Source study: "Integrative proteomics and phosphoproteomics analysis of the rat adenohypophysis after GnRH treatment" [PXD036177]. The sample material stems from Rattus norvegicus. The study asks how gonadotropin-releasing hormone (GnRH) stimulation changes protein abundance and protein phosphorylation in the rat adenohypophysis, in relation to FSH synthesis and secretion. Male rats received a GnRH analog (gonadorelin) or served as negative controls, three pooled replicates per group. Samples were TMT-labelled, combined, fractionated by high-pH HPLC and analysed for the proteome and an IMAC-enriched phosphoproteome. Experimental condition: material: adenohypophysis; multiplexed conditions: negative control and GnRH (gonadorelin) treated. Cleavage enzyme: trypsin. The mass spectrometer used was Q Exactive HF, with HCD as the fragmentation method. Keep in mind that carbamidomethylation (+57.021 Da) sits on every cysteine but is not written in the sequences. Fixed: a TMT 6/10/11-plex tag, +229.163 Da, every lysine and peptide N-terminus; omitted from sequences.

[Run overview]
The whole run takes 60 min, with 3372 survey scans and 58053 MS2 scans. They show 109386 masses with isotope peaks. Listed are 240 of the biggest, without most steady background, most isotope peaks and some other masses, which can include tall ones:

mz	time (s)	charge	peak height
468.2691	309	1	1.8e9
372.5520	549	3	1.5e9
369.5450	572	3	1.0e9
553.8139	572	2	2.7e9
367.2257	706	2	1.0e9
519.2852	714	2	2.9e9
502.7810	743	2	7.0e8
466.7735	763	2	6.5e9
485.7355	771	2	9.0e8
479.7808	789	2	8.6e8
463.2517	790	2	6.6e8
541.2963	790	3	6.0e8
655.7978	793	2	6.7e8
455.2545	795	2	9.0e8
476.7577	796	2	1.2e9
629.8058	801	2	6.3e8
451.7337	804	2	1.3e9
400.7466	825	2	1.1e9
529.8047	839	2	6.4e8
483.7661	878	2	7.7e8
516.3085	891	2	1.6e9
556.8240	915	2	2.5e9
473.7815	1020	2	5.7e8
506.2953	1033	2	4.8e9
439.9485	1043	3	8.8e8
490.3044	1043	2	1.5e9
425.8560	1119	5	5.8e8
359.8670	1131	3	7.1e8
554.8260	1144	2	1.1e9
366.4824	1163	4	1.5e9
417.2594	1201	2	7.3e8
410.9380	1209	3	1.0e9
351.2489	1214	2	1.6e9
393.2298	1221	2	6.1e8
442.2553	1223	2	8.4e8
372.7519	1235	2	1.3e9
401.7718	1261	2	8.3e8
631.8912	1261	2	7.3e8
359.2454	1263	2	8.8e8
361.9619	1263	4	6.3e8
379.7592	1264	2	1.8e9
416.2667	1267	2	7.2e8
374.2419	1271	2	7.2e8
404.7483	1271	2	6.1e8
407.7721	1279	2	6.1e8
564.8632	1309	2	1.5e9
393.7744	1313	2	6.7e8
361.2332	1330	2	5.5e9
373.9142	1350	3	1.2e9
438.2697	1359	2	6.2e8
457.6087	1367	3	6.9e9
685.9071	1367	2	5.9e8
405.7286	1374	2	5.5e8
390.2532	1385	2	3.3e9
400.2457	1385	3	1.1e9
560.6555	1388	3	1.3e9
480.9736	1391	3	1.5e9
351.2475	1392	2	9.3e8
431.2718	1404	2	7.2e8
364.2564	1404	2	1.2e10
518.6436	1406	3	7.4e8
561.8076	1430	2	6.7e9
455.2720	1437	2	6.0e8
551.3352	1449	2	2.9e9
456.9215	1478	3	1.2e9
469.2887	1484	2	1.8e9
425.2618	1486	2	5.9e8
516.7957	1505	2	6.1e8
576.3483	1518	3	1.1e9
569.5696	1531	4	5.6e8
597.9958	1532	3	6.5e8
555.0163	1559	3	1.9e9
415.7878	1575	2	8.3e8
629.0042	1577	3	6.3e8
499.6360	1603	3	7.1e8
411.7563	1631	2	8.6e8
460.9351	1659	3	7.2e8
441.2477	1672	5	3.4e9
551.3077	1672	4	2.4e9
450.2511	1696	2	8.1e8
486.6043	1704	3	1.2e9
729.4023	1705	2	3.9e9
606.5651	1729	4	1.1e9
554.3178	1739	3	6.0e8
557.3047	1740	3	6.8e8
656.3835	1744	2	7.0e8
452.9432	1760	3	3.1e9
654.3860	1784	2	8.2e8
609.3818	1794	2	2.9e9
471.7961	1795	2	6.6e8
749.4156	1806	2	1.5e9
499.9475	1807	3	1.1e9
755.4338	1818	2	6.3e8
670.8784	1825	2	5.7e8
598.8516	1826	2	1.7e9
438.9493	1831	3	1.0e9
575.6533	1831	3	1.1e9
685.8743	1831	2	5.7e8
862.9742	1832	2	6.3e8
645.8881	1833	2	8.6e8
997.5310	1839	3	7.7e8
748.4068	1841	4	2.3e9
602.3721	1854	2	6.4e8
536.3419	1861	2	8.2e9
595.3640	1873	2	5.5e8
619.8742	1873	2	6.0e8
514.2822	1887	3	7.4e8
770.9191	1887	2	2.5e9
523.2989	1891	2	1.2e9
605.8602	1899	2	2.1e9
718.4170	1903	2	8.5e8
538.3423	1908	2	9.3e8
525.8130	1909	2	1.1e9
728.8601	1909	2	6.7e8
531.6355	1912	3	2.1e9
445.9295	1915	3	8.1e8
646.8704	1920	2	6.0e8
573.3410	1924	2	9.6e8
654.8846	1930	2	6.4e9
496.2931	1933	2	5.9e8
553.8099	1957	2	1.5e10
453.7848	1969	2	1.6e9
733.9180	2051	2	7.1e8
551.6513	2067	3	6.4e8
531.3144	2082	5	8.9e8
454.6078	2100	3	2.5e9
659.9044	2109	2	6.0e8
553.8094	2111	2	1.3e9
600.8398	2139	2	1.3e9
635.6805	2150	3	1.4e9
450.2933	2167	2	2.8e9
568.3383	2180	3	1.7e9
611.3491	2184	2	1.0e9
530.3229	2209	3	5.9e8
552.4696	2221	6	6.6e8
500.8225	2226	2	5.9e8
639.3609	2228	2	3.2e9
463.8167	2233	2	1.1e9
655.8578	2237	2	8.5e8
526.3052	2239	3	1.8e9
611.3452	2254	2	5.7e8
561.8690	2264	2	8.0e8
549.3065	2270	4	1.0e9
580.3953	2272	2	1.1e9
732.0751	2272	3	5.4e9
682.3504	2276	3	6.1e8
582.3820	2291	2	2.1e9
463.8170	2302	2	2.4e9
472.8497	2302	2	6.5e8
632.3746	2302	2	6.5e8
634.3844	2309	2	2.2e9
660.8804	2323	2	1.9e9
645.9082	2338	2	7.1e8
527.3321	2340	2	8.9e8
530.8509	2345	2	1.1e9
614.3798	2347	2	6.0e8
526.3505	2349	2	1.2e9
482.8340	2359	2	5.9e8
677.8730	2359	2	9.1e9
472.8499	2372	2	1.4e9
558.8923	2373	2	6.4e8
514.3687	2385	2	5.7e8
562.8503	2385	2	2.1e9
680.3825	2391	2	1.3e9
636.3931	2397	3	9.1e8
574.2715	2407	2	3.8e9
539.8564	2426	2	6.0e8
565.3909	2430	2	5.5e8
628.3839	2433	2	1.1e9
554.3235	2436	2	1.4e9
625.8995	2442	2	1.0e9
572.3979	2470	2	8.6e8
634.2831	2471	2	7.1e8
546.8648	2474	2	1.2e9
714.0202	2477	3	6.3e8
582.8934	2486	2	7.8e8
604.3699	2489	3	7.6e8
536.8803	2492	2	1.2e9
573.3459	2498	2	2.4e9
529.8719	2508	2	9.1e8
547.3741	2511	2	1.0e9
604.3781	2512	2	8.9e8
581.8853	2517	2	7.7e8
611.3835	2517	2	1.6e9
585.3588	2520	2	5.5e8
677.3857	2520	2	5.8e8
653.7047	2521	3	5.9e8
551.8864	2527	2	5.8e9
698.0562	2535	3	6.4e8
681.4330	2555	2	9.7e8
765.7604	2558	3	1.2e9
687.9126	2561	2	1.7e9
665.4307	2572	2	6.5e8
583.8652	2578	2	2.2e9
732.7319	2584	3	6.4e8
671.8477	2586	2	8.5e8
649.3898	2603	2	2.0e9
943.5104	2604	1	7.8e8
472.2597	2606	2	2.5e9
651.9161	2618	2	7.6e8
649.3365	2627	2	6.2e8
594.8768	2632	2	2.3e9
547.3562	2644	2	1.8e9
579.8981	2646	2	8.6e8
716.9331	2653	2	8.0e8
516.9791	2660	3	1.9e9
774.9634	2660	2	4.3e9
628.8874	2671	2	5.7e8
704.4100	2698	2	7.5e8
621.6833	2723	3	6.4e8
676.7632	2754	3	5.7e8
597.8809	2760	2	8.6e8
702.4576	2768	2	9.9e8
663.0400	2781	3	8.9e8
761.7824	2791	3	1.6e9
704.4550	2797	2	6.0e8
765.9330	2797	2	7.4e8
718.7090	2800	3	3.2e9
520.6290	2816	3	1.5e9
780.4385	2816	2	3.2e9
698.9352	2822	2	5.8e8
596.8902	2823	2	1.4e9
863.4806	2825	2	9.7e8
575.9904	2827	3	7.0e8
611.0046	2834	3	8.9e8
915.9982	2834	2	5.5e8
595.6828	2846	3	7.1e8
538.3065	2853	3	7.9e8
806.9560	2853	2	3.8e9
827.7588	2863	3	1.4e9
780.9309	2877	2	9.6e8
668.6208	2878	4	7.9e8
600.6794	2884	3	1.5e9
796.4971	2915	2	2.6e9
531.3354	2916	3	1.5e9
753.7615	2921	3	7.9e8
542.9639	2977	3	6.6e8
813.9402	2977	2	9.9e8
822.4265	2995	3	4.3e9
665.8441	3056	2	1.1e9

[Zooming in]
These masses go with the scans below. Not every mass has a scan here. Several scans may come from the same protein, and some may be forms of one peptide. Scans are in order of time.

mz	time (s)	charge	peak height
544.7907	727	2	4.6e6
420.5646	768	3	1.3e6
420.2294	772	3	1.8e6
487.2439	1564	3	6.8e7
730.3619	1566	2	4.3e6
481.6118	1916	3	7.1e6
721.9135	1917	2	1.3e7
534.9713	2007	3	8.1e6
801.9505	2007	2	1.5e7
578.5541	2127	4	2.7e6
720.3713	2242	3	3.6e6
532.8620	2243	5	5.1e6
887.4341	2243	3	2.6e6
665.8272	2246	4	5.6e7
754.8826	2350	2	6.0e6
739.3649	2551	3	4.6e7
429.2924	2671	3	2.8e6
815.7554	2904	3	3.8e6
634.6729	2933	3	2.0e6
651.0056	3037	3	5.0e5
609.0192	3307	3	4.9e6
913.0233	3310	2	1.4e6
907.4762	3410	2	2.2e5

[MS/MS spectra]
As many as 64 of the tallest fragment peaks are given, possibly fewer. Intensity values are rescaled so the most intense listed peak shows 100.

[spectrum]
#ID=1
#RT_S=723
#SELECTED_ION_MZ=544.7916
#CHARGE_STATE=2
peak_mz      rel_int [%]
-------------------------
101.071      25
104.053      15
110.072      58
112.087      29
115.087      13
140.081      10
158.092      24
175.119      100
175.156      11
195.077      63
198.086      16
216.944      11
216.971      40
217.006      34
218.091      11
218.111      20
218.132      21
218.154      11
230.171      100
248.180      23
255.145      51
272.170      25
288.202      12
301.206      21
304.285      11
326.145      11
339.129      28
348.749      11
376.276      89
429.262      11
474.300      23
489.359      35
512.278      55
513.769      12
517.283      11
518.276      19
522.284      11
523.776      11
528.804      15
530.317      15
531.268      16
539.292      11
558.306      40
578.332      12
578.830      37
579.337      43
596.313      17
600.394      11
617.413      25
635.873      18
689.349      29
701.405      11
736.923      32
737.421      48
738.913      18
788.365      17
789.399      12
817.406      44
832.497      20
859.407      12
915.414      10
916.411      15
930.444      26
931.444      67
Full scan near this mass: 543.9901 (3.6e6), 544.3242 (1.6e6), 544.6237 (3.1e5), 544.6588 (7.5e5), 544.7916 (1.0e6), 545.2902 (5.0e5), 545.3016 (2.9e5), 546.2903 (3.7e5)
Annotated peaks: y1 +R 175.119, y2 +P 272.170, y4 +MQ 531.268, y6 +QE 788.365, b1 +A 301.206, b2 +Q 429.262, b3 +E 558.306, b4 +M 689.349, b5 +Q 817.406, y1-NH3 158.092, y2-NH3 255.145, a3 530.317, imm(Q) 101.071, imm(M) 104.053, imm(R-NH3) 112.087, whole tag 230.171
Candidate: AQEMQPR, 0.98

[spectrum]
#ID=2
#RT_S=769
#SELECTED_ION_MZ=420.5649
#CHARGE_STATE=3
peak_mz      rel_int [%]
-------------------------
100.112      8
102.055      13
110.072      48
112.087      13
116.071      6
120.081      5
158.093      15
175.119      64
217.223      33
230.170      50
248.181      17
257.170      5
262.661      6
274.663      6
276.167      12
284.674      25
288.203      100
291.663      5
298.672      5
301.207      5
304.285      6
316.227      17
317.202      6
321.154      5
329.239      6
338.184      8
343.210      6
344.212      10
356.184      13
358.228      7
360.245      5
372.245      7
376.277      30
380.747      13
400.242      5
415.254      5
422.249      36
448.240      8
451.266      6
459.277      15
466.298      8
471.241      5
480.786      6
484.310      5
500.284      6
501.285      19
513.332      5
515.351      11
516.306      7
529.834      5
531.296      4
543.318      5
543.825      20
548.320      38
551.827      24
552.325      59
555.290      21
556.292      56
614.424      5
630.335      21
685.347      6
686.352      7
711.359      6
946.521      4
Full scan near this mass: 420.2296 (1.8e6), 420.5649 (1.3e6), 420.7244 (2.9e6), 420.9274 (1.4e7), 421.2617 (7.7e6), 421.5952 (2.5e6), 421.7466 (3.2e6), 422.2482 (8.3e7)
Annotated peaks: y1 +R 175.119, y2 +Y 338.184, y3 +I 451.266, y4 +P 548.320, y4++ 274.663, b1 +Q 358.228, b2 +T 459.277, b3++ +H 298.672, b4 +D 711.359, b4++ 356.184, y1-NH3 158.093, y2-NH3 321.154, y4-NH3 531.296, imm(H) 110.072, imm(R-NH3) 112.087, whole tag 230.170
Candidate: QTHDPIYR as its M+1 isotope, 0.99

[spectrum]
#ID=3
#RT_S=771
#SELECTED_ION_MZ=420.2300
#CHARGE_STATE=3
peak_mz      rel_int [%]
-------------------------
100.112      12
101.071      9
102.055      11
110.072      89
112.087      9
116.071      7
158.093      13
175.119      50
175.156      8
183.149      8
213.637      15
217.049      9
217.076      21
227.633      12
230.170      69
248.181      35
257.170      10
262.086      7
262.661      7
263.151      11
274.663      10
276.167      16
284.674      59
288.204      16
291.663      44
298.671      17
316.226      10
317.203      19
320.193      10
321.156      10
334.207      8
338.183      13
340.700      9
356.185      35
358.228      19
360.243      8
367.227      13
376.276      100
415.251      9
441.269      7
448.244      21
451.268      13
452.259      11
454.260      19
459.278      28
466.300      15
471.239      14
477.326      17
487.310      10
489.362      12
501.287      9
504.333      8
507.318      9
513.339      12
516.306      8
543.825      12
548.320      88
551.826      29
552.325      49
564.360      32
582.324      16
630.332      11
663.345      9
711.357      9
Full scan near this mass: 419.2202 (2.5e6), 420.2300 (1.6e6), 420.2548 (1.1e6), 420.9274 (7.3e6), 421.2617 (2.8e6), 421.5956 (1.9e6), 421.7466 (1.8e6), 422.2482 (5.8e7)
Annotated peaks: y1 +R 175.119, y2 +Y 338.183, y3 +I 451.268, y4 +P 548.320, y4++ 274.663, y5 +D 663.345, b1 +Q 358.228, b2 +T 459.278, b3++ +H 298.671, b4 +D 711.357, b4++ 356.185, y1-NH3 158.093, y2-NH3 321.156, b2-H2O 441.269, imm(Q) 101.071, imm(H) 110.072, imm(R-NH3) 112.087, whole tag 230.170
Candidate: QTHDPIYR, 0.99

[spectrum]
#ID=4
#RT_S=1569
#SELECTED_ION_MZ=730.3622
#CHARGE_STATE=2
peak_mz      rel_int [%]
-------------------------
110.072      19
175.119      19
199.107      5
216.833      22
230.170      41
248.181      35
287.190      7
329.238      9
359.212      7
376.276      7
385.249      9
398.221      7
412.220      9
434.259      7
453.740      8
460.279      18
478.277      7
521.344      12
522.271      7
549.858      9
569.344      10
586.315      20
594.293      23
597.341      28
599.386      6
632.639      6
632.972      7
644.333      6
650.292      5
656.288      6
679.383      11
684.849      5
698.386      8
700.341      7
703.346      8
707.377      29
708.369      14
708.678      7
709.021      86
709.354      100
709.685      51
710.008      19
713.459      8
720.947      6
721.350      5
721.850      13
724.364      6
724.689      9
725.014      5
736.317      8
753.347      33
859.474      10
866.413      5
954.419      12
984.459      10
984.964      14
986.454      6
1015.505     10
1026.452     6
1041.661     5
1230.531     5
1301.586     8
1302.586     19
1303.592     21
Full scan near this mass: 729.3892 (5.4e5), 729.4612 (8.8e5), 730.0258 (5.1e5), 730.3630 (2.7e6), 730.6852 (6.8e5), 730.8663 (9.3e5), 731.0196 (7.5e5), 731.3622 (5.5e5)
Annotated peaks: y1 +R 175.119, y5 656.288, y6 +P 753.347, y8 +CL 1026.452, b1 +G 287.190, b2 +F 434.259, b3 +C 594.293, b4 +L 707.377, y6-NH3 736.317, a4 679.383, precursor-H2O++ 721.350, precursor-NH3++ 721.850, imm(H) 110.072, whole tag 230.170
Candidate: GFCLPPHCSR, 0.99

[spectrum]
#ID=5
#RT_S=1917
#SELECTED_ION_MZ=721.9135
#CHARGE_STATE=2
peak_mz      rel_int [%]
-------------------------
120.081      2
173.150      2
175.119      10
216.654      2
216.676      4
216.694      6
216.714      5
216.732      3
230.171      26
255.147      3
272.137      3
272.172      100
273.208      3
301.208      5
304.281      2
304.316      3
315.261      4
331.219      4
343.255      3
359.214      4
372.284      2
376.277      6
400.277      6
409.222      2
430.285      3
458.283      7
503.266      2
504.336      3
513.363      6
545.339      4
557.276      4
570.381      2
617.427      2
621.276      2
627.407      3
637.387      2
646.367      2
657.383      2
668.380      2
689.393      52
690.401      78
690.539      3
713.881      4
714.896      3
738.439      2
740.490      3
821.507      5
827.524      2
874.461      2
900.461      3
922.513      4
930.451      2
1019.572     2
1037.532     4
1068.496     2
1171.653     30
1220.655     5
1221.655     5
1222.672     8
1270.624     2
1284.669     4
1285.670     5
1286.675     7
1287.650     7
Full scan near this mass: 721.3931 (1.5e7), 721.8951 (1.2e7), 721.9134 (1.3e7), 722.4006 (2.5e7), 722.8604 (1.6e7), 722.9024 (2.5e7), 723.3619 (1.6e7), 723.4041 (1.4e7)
Annotated peaks: y1 +R 175.119, y2 +P 272.172, b1 +A 301.208, b2 +V 400.277, b3 +L 513.363, b4 +G 570.381, b5 +G 627.407, b6 +L 740.490, b7 +S 827.524, b10 +QTD 1171.653, y2-NH3 255.147, a2 372.284, whole tag 230.171
Candidate: AVLGGLSQTDPR, 0.99

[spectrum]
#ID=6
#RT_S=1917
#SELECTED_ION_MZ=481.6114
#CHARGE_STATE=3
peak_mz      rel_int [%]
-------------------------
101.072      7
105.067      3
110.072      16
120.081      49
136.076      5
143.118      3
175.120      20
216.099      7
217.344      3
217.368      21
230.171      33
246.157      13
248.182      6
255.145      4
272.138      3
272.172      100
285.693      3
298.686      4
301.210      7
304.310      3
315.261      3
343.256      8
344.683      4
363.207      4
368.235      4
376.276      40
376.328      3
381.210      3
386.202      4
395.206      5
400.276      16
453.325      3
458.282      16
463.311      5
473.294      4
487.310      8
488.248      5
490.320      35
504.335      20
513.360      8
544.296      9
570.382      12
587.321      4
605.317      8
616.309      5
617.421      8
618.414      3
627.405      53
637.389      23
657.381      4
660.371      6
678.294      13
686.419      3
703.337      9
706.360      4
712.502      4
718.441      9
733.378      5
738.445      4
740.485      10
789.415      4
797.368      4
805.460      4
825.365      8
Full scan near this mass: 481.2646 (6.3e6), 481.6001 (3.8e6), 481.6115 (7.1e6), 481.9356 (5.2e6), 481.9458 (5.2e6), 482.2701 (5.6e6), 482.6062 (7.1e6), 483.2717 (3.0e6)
The same neutral mass as scan 5, in a different charge state and at about the same time. Shared peaks include that scan's b1, b2, b3, b4, b5, b6, y1 and y2.
Annotated peaks: y1 +R 175.120, y2 +P 272.172, y4 +TD 488.248, y5 +Q 616.309, y6 +S 703.337, b1 +A 301.210, b2 +V 400.276, b3 +L 513.360, b4 +G 570.382, b5 +G 627.405, b6 +L 740.485, y2-NH3 255.145, internal-GLSQ 386.202, imm(Q) 101.072, whole tag 230.171
Candidate: AVLGGLSQTDPR, 0.99

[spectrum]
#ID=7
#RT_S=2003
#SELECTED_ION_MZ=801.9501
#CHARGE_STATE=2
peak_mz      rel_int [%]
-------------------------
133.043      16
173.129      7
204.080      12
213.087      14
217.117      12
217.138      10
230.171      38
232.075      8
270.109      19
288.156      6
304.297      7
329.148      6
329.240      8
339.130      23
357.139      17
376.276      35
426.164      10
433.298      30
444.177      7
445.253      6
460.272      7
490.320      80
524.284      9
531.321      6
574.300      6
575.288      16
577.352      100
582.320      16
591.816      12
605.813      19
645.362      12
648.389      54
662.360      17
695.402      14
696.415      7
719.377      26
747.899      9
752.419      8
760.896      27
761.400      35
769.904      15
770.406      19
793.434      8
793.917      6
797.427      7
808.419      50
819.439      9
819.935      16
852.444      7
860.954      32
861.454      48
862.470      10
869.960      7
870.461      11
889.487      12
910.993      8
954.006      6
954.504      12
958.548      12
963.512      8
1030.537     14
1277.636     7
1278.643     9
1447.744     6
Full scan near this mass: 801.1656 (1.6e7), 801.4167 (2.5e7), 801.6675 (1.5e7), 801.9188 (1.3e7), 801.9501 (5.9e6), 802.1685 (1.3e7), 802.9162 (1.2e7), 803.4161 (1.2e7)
Annotated peaks: y1 +K 376.276, y6 958.548, b1 +V 329.240, b2 +M 460.272, b3 +A 531.321, b4 +N 645.362, precursor-NH3++ 793.434, whole tag 230.171
Candidate: VMANPEQIDK, 0.90
Further peaks fit a co-eluting peptide: TNHIGHTGYLNTVTVSPDGSLCASGGK (4+, m/z 801.17): y2 433.298, y3 490.320, y4 577.352, b3 582.320, y5 648.389, b4 695.402, y6 808.419, b6 889.487, y11 1277.636

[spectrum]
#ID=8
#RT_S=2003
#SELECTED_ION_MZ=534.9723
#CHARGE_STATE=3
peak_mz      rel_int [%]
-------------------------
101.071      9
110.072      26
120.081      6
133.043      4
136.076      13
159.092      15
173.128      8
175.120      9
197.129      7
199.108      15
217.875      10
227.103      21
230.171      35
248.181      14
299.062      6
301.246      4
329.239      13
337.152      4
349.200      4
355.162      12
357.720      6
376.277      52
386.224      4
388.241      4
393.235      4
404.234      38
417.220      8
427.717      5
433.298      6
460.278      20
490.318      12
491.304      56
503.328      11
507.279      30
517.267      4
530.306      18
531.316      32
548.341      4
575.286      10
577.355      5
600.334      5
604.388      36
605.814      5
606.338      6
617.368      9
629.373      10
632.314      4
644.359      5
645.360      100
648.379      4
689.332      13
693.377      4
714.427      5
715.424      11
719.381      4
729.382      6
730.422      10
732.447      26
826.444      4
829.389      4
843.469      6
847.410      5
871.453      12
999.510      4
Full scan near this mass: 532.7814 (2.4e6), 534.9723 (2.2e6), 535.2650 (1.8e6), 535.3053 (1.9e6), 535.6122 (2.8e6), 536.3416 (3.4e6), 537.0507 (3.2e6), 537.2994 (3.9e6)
The same neutral mass as scan 7, at another charge and at about the same time. Shared peaks include scan 7's b1, b2, b3, b4 and y1.
Annotated peaks: y1 +K 376.277, y2 +D 491.304, y3 +I 604.388, y4 +Q 732.447, b1 +V 329.239, b2 +M 460.278, b3 +A 531.316, b4 +N 645.360, b6 +PE 871.453, b7 +Q 999.510, y4-NH3 715.424, y4-H2O++ 357.720, a1 301.246, a4 617.368, internal-PE-CO 199.108, internal-PE 227.103, internal-PEQ-H2O 337.152, internal-PEQ 355.162, imm(Q) 101.071, whole tag 230.171
Candidate: VMANPEQIDK, 0.99

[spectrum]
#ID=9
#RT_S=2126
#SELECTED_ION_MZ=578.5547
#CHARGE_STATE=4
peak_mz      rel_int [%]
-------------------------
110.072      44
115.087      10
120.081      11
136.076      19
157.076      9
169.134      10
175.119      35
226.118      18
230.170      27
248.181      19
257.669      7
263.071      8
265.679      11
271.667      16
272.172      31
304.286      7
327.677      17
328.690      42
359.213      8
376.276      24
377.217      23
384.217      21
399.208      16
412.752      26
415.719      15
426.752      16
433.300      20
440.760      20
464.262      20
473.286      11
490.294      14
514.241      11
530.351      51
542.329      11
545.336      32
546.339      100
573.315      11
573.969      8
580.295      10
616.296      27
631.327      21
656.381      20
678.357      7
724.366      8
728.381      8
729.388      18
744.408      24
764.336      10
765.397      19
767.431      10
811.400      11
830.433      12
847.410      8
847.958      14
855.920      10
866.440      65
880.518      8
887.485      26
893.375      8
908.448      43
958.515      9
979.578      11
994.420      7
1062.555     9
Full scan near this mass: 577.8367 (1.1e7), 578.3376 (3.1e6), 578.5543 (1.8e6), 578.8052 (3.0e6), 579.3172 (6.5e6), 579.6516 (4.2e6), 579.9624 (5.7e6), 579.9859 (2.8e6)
Annotated peaks: y1 +R 175.119, y3 +SH 399.208, y4 +N(deam) 514.241, y6 +SY 764.336, y7 +E 893.375, y8 +T 994.420, b4++ 327.677, b5 +I 767.431, b5++ 384.217, b6 +I 880.518, b6++ 440.760, b7 +V 979.578, b7++ 490.294, imm(H) 110.072, imm(Y) 136.076, whole tag 230.170
Candidate: GHTEIIVPQLTESYN(deam)SHR, 0.99

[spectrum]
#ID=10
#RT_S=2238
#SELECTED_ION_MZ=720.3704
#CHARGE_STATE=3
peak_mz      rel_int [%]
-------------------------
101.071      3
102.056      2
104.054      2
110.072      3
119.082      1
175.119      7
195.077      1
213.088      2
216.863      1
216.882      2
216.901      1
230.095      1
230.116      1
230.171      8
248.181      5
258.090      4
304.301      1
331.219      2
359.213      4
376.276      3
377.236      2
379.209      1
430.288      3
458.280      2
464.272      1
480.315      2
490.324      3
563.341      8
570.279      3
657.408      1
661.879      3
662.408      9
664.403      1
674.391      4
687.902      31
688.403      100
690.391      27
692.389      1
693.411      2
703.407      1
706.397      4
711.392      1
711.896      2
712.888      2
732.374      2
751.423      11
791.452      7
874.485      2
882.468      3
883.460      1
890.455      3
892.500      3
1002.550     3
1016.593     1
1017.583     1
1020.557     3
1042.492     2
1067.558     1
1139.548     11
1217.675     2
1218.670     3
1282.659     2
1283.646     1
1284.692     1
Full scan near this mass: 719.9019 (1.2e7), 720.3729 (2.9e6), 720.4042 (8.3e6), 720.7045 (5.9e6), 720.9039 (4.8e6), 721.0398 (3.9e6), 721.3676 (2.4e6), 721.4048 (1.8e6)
Annotated peaks: y1 +R 175.119, y6 751.423, y7 +M 882.468, y8 +C 1042.492, y9 +P 1139.548, y9++ 570.279, b2 +SF 464.272, b3 +V 563.341, b4 +V 662.408, b5 +E 791.452, b6 +T 892.500, b7 +Q 1020.557, b6-H2O 874.485, b7-H2O 1002.550, imm(Q) 101.071, imm(E) 102.056, imm(M) 104.054, imm(H) 110.072, whole tag 230.171
Candidate: SFVVETQPCMPQTLHR, 0.99

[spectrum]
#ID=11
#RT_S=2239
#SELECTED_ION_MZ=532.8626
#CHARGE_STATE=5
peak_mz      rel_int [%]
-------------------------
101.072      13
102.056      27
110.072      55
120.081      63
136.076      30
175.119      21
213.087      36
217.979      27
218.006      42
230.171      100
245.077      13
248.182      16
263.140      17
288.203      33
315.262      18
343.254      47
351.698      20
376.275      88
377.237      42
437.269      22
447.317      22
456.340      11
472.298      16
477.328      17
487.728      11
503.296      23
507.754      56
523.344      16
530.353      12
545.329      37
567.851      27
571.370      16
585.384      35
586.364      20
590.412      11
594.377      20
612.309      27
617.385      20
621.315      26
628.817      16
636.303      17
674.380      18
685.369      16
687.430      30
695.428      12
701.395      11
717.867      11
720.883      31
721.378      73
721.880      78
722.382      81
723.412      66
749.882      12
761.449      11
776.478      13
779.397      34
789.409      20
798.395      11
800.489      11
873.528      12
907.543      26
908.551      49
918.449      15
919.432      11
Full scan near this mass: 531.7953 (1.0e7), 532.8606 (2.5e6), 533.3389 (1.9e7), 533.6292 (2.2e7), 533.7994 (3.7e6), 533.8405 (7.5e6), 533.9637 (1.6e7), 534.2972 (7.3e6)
Annotated peaks: y1 +K 376.275, y2 +A 447.317, y11++ 749.882, y12++ +P 798.395, b1 +F 377.237, b3 +PA 545.329, b4 +E 674.380, b5 +D 789.409, b6 +E 918.449, y3-CH4SO 530.353, y11-CH4SO++ 717.867, imm(E) 102.056, imm(H) 110.072, imm(F) 120.081, whole tag 230.171
Candidate: FPAEDEFPDLSSHNNHM(ox)AK, 0.90

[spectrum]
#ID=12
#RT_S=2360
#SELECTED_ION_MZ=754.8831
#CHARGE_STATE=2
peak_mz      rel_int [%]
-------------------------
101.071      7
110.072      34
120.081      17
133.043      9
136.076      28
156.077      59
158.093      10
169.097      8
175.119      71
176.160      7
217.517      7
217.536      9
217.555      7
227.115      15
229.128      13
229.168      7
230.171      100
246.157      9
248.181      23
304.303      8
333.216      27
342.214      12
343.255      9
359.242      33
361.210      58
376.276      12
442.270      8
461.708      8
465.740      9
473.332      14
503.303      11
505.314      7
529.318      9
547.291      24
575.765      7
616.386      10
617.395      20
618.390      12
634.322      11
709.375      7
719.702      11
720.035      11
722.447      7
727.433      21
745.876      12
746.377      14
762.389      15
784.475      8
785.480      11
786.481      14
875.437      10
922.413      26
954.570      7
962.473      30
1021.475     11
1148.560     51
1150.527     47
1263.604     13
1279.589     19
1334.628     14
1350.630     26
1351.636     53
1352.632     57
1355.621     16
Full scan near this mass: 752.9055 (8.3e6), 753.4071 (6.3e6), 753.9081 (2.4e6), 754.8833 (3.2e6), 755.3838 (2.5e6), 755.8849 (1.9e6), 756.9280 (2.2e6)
Annotated peaks: y1 +R 175.119, y2 +A 246.157, y3 +L 359.242, y7 875.437, y8 +S 962.473, y9 +W 1148.560, b1 +M 361.210, b2 +W 547.291, b3 +S 634.322, b4 +Q 762.389, b5 +C 922.413, b6 +V 1021.475, b7 +E 1150.527, b8 +L 1263.604, b9 +A 1334.628, y1-NH3 158.093, y2-NH3 229.128, y3-NH3 342.214, a1 333.216, precursor-H2O++ 745.876, precursor-NH3++ 746.377, imm(Q) 101.071, imm(C(cam)) 133.043, whole tag 230.171
Candidate: MWSQCVELAR, 0.99

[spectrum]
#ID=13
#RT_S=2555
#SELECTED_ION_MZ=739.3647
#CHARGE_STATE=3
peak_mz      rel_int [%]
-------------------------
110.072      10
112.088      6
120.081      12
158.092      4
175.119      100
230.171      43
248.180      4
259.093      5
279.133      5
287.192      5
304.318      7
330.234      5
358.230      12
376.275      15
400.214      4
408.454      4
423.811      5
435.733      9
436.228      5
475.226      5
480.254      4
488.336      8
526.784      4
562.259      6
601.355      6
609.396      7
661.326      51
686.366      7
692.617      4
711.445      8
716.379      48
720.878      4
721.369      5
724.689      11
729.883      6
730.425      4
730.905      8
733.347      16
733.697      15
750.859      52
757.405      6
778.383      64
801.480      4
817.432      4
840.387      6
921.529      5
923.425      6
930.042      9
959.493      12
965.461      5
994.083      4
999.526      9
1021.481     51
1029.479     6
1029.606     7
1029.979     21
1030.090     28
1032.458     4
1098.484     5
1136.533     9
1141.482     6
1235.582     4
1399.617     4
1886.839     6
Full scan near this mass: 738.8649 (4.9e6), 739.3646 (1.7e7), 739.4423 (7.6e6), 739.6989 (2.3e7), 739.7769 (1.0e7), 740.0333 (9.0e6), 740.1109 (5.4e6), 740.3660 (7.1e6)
Annotated peaks: none made
Candidate: no confident match

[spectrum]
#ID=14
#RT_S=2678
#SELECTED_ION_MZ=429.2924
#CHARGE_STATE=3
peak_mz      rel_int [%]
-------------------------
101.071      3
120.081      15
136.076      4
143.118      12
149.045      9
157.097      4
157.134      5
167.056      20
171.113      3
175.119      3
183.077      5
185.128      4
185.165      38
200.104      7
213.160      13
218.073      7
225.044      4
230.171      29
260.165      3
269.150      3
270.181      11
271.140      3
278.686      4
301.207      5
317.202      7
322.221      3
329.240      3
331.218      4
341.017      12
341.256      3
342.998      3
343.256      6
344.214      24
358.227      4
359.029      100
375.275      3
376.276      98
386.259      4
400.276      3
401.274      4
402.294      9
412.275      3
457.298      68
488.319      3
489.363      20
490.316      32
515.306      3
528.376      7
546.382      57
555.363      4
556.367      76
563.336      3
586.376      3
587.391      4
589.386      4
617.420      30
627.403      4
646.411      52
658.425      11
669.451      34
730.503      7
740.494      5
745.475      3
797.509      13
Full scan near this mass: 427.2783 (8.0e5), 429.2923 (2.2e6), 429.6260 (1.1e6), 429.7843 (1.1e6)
Annotated peaks: y1 +K 376.276, y2 +I 489.363, y3 +G 546.382, y4 +A 617.420, y5 +L 730.503, b1 +N 344.214, b2 +L 457.298, b3 +V 556.367, b4 +L 669.451, b5 +A 740.494, b6 +G 797.509, a3 528.376, internal-GI-CO 143.118, internal-LA-CO 157.134, internal-GI 171.113, internal-LA 185.128, internal-LV-CO 185.165, internal-LV 213.160, whole tag 230.171
Candidate: NLVLAGIK, 0.99

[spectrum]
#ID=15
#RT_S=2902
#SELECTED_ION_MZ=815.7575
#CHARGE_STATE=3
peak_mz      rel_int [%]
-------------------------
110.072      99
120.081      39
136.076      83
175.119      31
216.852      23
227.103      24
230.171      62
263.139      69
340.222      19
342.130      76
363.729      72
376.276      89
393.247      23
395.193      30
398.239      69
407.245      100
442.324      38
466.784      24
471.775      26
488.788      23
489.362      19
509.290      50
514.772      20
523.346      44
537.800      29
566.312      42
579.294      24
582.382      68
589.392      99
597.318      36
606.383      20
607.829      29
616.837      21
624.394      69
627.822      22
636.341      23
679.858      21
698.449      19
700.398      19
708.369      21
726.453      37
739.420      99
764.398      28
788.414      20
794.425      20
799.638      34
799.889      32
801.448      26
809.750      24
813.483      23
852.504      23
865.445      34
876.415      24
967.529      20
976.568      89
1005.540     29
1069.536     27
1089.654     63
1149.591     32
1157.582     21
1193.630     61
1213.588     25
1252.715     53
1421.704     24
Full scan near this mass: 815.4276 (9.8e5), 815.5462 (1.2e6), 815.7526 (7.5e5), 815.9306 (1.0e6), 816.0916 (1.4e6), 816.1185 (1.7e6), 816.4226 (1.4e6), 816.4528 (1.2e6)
Annotated peaks: y1 +R 175.119, y6 764.398, y7 +T 865.445, y9 +GF 1069.536, y11 +GS 1213.588, b2 +LV 442.324, b3 +F 589.392, b4 +H 726.453, b4++ 363.729, b5 +S 813.483, b5++ 407.245, b7++ +FG 509.290, b8++ +G 537.800, b9++ +G 566.312, b10++ +T 616.837, y6-CH4SO 700.398, y7-CH4SO 801.448, y9-CH4SO 1005.540, y11-CH4SO 1149.591, y15-CH4SO 1421.704, b5-H2O++ 398.239, b6-H2O++ 471.775, b10-H2O++ 607.829, b11-H2O++ 636.341, b12-H2O++ 679.858, b13-H2O++ 708.369, precursor-CH4SO+++ 794.425, precursor-H2O+++ 809.750, imm(H) 110.072, imm(F) 120.081, whole tag 230.171
Candidate: LVFHSFGGGTGSGFTSLLM(ox)ER, 0.99

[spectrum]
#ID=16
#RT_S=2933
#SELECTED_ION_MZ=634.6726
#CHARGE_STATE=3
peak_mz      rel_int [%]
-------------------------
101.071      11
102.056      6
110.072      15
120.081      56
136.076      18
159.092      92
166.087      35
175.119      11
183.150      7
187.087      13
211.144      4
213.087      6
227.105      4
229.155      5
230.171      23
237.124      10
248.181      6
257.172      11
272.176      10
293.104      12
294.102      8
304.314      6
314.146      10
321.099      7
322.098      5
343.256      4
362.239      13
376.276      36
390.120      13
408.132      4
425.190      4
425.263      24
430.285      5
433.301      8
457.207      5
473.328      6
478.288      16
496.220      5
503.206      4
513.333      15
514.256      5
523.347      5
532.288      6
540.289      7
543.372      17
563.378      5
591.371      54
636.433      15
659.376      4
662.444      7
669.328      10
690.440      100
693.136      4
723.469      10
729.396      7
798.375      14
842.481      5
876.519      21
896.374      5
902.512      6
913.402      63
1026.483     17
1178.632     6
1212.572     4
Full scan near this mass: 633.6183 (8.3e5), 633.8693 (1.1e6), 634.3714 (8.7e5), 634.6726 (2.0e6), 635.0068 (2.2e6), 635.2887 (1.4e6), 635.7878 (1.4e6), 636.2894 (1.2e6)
Annotated peaks: y1 +R 175.119, y3 +HL 425.263, y4 +D 540.289, y5 +E 669.328, y6 +E 798.375, y7 +N(deam) 913.402, y7++ 457.207, y8 +I 1026.483, y9 +W 1212.572, b2 +TF 478.288, b3 +L 591.371, b4 +V 690.440, b5 +W 876.519, y7-NH3 896.374, a3 563.378, a4 662.444, imm(E) 102.056, imm(H) 110.072, imm(F) 120.081, imm(W) 159.092, whole tag 230.171
Candidate: TFLVWIN(deam)EEDHLR, 0.99

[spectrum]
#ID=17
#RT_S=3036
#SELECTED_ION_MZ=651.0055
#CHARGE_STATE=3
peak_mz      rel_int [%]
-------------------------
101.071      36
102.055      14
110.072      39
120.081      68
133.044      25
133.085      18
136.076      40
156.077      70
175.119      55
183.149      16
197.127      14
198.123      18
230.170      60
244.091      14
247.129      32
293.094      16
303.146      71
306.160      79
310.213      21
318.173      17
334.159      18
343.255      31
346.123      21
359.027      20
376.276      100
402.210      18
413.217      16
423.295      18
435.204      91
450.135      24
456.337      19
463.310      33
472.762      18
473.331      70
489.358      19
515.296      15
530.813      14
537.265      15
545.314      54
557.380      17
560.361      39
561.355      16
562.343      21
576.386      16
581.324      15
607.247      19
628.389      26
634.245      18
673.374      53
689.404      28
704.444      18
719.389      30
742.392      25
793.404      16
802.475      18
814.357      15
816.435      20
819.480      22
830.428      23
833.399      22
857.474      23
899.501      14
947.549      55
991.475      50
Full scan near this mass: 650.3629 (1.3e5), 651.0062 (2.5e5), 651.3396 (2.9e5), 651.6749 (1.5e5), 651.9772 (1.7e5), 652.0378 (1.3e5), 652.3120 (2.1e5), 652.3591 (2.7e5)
Annotated peaks: y1 +H 156.077, y2 +F 303.146, y3 +V 402.210, y4 +L 515.296, y6 +GF 719.389, b1 +L 343.255, b3 +SD 545.314, b4 +Q 673.374, b5 +C 833.399, b7 +TG 991.475, y7-NH3 830.428, imm(Q) 101.071, imm(H) 110.072, imm(F) 120.081, imm(C(cam)) 133.044, whole tag 230.170
Candidate: LSDQCTGLQGFLVFH, 0.99

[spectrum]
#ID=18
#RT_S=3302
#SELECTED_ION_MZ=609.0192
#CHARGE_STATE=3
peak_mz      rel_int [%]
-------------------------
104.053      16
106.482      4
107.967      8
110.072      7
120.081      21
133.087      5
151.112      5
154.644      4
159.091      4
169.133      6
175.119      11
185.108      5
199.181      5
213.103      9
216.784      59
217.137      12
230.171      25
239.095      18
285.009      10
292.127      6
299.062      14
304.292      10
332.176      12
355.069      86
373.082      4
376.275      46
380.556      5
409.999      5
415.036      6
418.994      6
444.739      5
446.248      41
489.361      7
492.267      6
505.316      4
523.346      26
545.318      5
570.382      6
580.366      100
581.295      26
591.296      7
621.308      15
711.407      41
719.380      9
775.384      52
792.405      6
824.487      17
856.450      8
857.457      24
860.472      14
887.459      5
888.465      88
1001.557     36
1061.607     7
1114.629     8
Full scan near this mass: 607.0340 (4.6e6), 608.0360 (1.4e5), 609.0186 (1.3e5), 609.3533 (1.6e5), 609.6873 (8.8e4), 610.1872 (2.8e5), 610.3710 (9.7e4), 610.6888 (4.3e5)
Annotated peaks: y1 +K 376.275, y2 +F 523.346, y3 +G 580.366, y4 +M 711.407, y5 +L 824.487, b2 +FD 492.267, b3 +E 621.308, b5 +PG 775.384, b6 +L 888.465, b7 +I 1001.557, b8 +L 1114.629, a6 860.472, imm(M) 104.053, imm(F) 120.081, whole tag 230.171
Candidate: FDEPGLILMGFK, 0.99

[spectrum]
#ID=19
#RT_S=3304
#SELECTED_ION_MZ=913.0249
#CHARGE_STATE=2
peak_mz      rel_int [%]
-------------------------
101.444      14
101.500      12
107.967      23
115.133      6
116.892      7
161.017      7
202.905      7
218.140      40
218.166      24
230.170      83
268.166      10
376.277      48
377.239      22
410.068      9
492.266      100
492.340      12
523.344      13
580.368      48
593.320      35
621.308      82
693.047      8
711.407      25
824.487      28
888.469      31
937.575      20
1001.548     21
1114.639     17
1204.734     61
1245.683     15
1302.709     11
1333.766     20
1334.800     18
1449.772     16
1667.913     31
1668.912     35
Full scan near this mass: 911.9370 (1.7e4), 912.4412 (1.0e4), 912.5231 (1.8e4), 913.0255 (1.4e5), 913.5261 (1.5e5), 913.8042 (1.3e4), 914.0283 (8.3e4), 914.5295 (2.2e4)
Same neutral mass as scan 18, at another charge and at about the same time. The peaks in common include that scan's b6, b7, b8, y1, y2, y3, y4 and y5.
Annotated peaks: y1 +K 376.277, y2 +F 523.344, y3 +G 580.368, y4 +M 711.407, y5 +L 824.487, y6 +I 937.575, y9 +PGL 1204.734, y10 +E 1333.766, b1 +F 377.239, b2 +D 492.266, b3 +E 621.308, b6 +PGL 888.469, b7 +I 1001.548, b8 +L 1114.639, b9 +M 1245.683, b10 +G 1302.709, b11 +F 1449.772, a3 593.320, internal-PGL 268.166, whole tag 230.170
Candidate: FDEPGLILMGFK, 0.99

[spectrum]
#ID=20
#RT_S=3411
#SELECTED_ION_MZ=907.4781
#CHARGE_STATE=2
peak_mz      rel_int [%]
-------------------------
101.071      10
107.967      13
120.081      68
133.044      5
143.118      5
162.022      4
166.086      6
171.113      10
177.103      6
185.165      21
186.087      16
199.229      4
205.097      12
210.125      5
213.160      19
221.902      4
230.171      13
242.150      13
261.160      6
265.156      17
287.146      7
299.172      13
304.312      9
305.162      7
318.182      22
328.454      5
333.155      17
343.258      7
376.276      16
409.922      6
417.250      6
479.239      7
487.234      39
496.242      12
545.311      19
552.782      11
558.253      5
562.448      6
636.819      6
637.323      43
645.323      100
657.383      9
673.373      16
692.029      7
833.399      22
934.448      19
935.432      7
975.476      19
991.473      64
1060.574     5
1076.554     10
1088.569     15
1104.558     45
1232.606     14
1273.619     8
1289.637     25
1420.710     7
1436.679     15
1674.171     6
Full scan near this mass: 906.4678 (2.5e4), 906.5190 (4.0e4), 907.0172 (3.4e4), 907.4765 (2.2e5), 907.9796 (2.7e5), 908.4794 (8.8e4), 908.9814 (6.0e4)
Against scan 17, this peptide measures about 137.05 Da lighter. The peaks in common include that scan's b1, b3, b4, b5 and b7. Moved by the same mass: that scan's y3 to 265.156 (y2 here).
Annotated peaks: y1 +F 166.086, y2 +V 265.156, b1 +L 343.258, b3 +SD 545.311, b4 +Q 673.373, b5 +C 833.399, b6 +T 934.448, b7 +G 991.473, b8 +L 1104.558, b9 +Q 1232.606, b10 +G 1289.637, b11 +F 1436.679, a8 1076.554, internal-GLQ 299.172, internal-GFL 318.182, internal-QGF 333.155, internal-GFLV 417.250, imm(Q) 101.071, imm(F) 120.081, imm(C(cam)) 133.044, whole tag 230.171
Candidate: LSDQCTGLQGFLVF, 0.90

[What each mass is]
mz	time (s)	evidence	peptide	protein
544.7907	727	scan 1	AQEMQPR	Stat2
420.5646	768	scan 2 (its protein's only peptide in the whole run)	QTHDPIYR as its M+1 isotope	Man1c1 (rests on one peptide)
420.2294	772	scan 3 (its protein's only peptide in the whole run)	QTHDPIYR	Man1c1 (rests on one peptide)
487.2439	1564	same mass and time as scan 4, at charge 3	GFCLPPHCSR	Ckb
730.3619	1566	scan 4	GFCLPPHCSR	Ckb
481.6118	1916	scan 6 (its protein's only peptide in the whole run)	AVLGGLSQTDPR	Pptc7 (rests on one peptide)
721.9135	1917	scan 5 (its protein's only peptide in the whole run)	AVLGGLSQTDPR	Pptc7 (rests on one peptide)
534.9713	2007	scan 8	VMANPEQIDK	G22p1
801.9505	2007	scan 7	VMANPEQIDK	G22p1
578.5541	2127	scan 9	GHTEIIVPQLTESYN(deam)SHR	Uba6
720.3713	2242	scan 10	SFVVETQPCMPQTLHR	Stat2
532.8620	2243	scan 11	FPAEDEFPDLSSHNNHM(ox)AK	Ckb
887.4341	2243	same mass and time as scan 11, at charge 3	FPAEDEFPDLSSHNNHM(ox)AK	Ckb
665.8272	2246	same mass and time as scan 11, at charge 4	FPAEDEFPDLSSHNNHM(ox)AK	Ckb
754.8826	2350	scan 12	MWSQCVELAR	Uba6
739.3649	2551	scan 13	not assigned	-
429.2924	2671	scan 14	NLVLAGIK	Uba6
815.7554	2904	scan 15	LVFHSFGGGTGSGFTSLLM(ox)ER	Tuba4a (or a close relative)
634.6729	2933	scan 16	TFLVWIN(deam)EEDHLR	Ckb
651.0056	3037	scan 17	LSDQCTGLQGFLVFH	Tuba4a
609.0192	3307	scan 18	FDEPGLILMGFK	G22p1
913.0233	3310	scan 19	FDEPGLILMGFK	G22p1
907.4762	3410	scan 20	LSDQCTGLQGFLVF	Tuba4a

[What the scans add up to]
- Scans 1 and 10: 2 peptides of Signal transducer and activator of transcription (Stat2, Q5XI26). These scans cover residues 124-130 and 316-331 of its 842 residues.
- Scans 4, 11 and 16: 3 peptides of Creatine kinase B-type (Ckb, P07335). These scans cover residues 14-32, 139-148 and 224-236 of its 381 residues.
- Scans 7, 8, 18 and 19: 2 peptides of X-ray repair cross-complementing protein 6 (G22p1, Q8VIB1). These scans cover residues 338-349 and 450-459 of its 609 residues.
- Scans 9, 12 and 14: 3 peptides of Ubiquitin-like modifier activating enzyme 6 (Uba6, A0ABK0LTY5). These scans cover residues 343-350, 862-879 and 959-968 of its 1317 residues.
- Scans 15, 17 and 20: 3 peptides of Tubulin alpha-4A chain (Tuba4a, Q5XIF6). These scans cover residues 125-156 of its 448 residues. 1 of the peptides could also come from a close relative.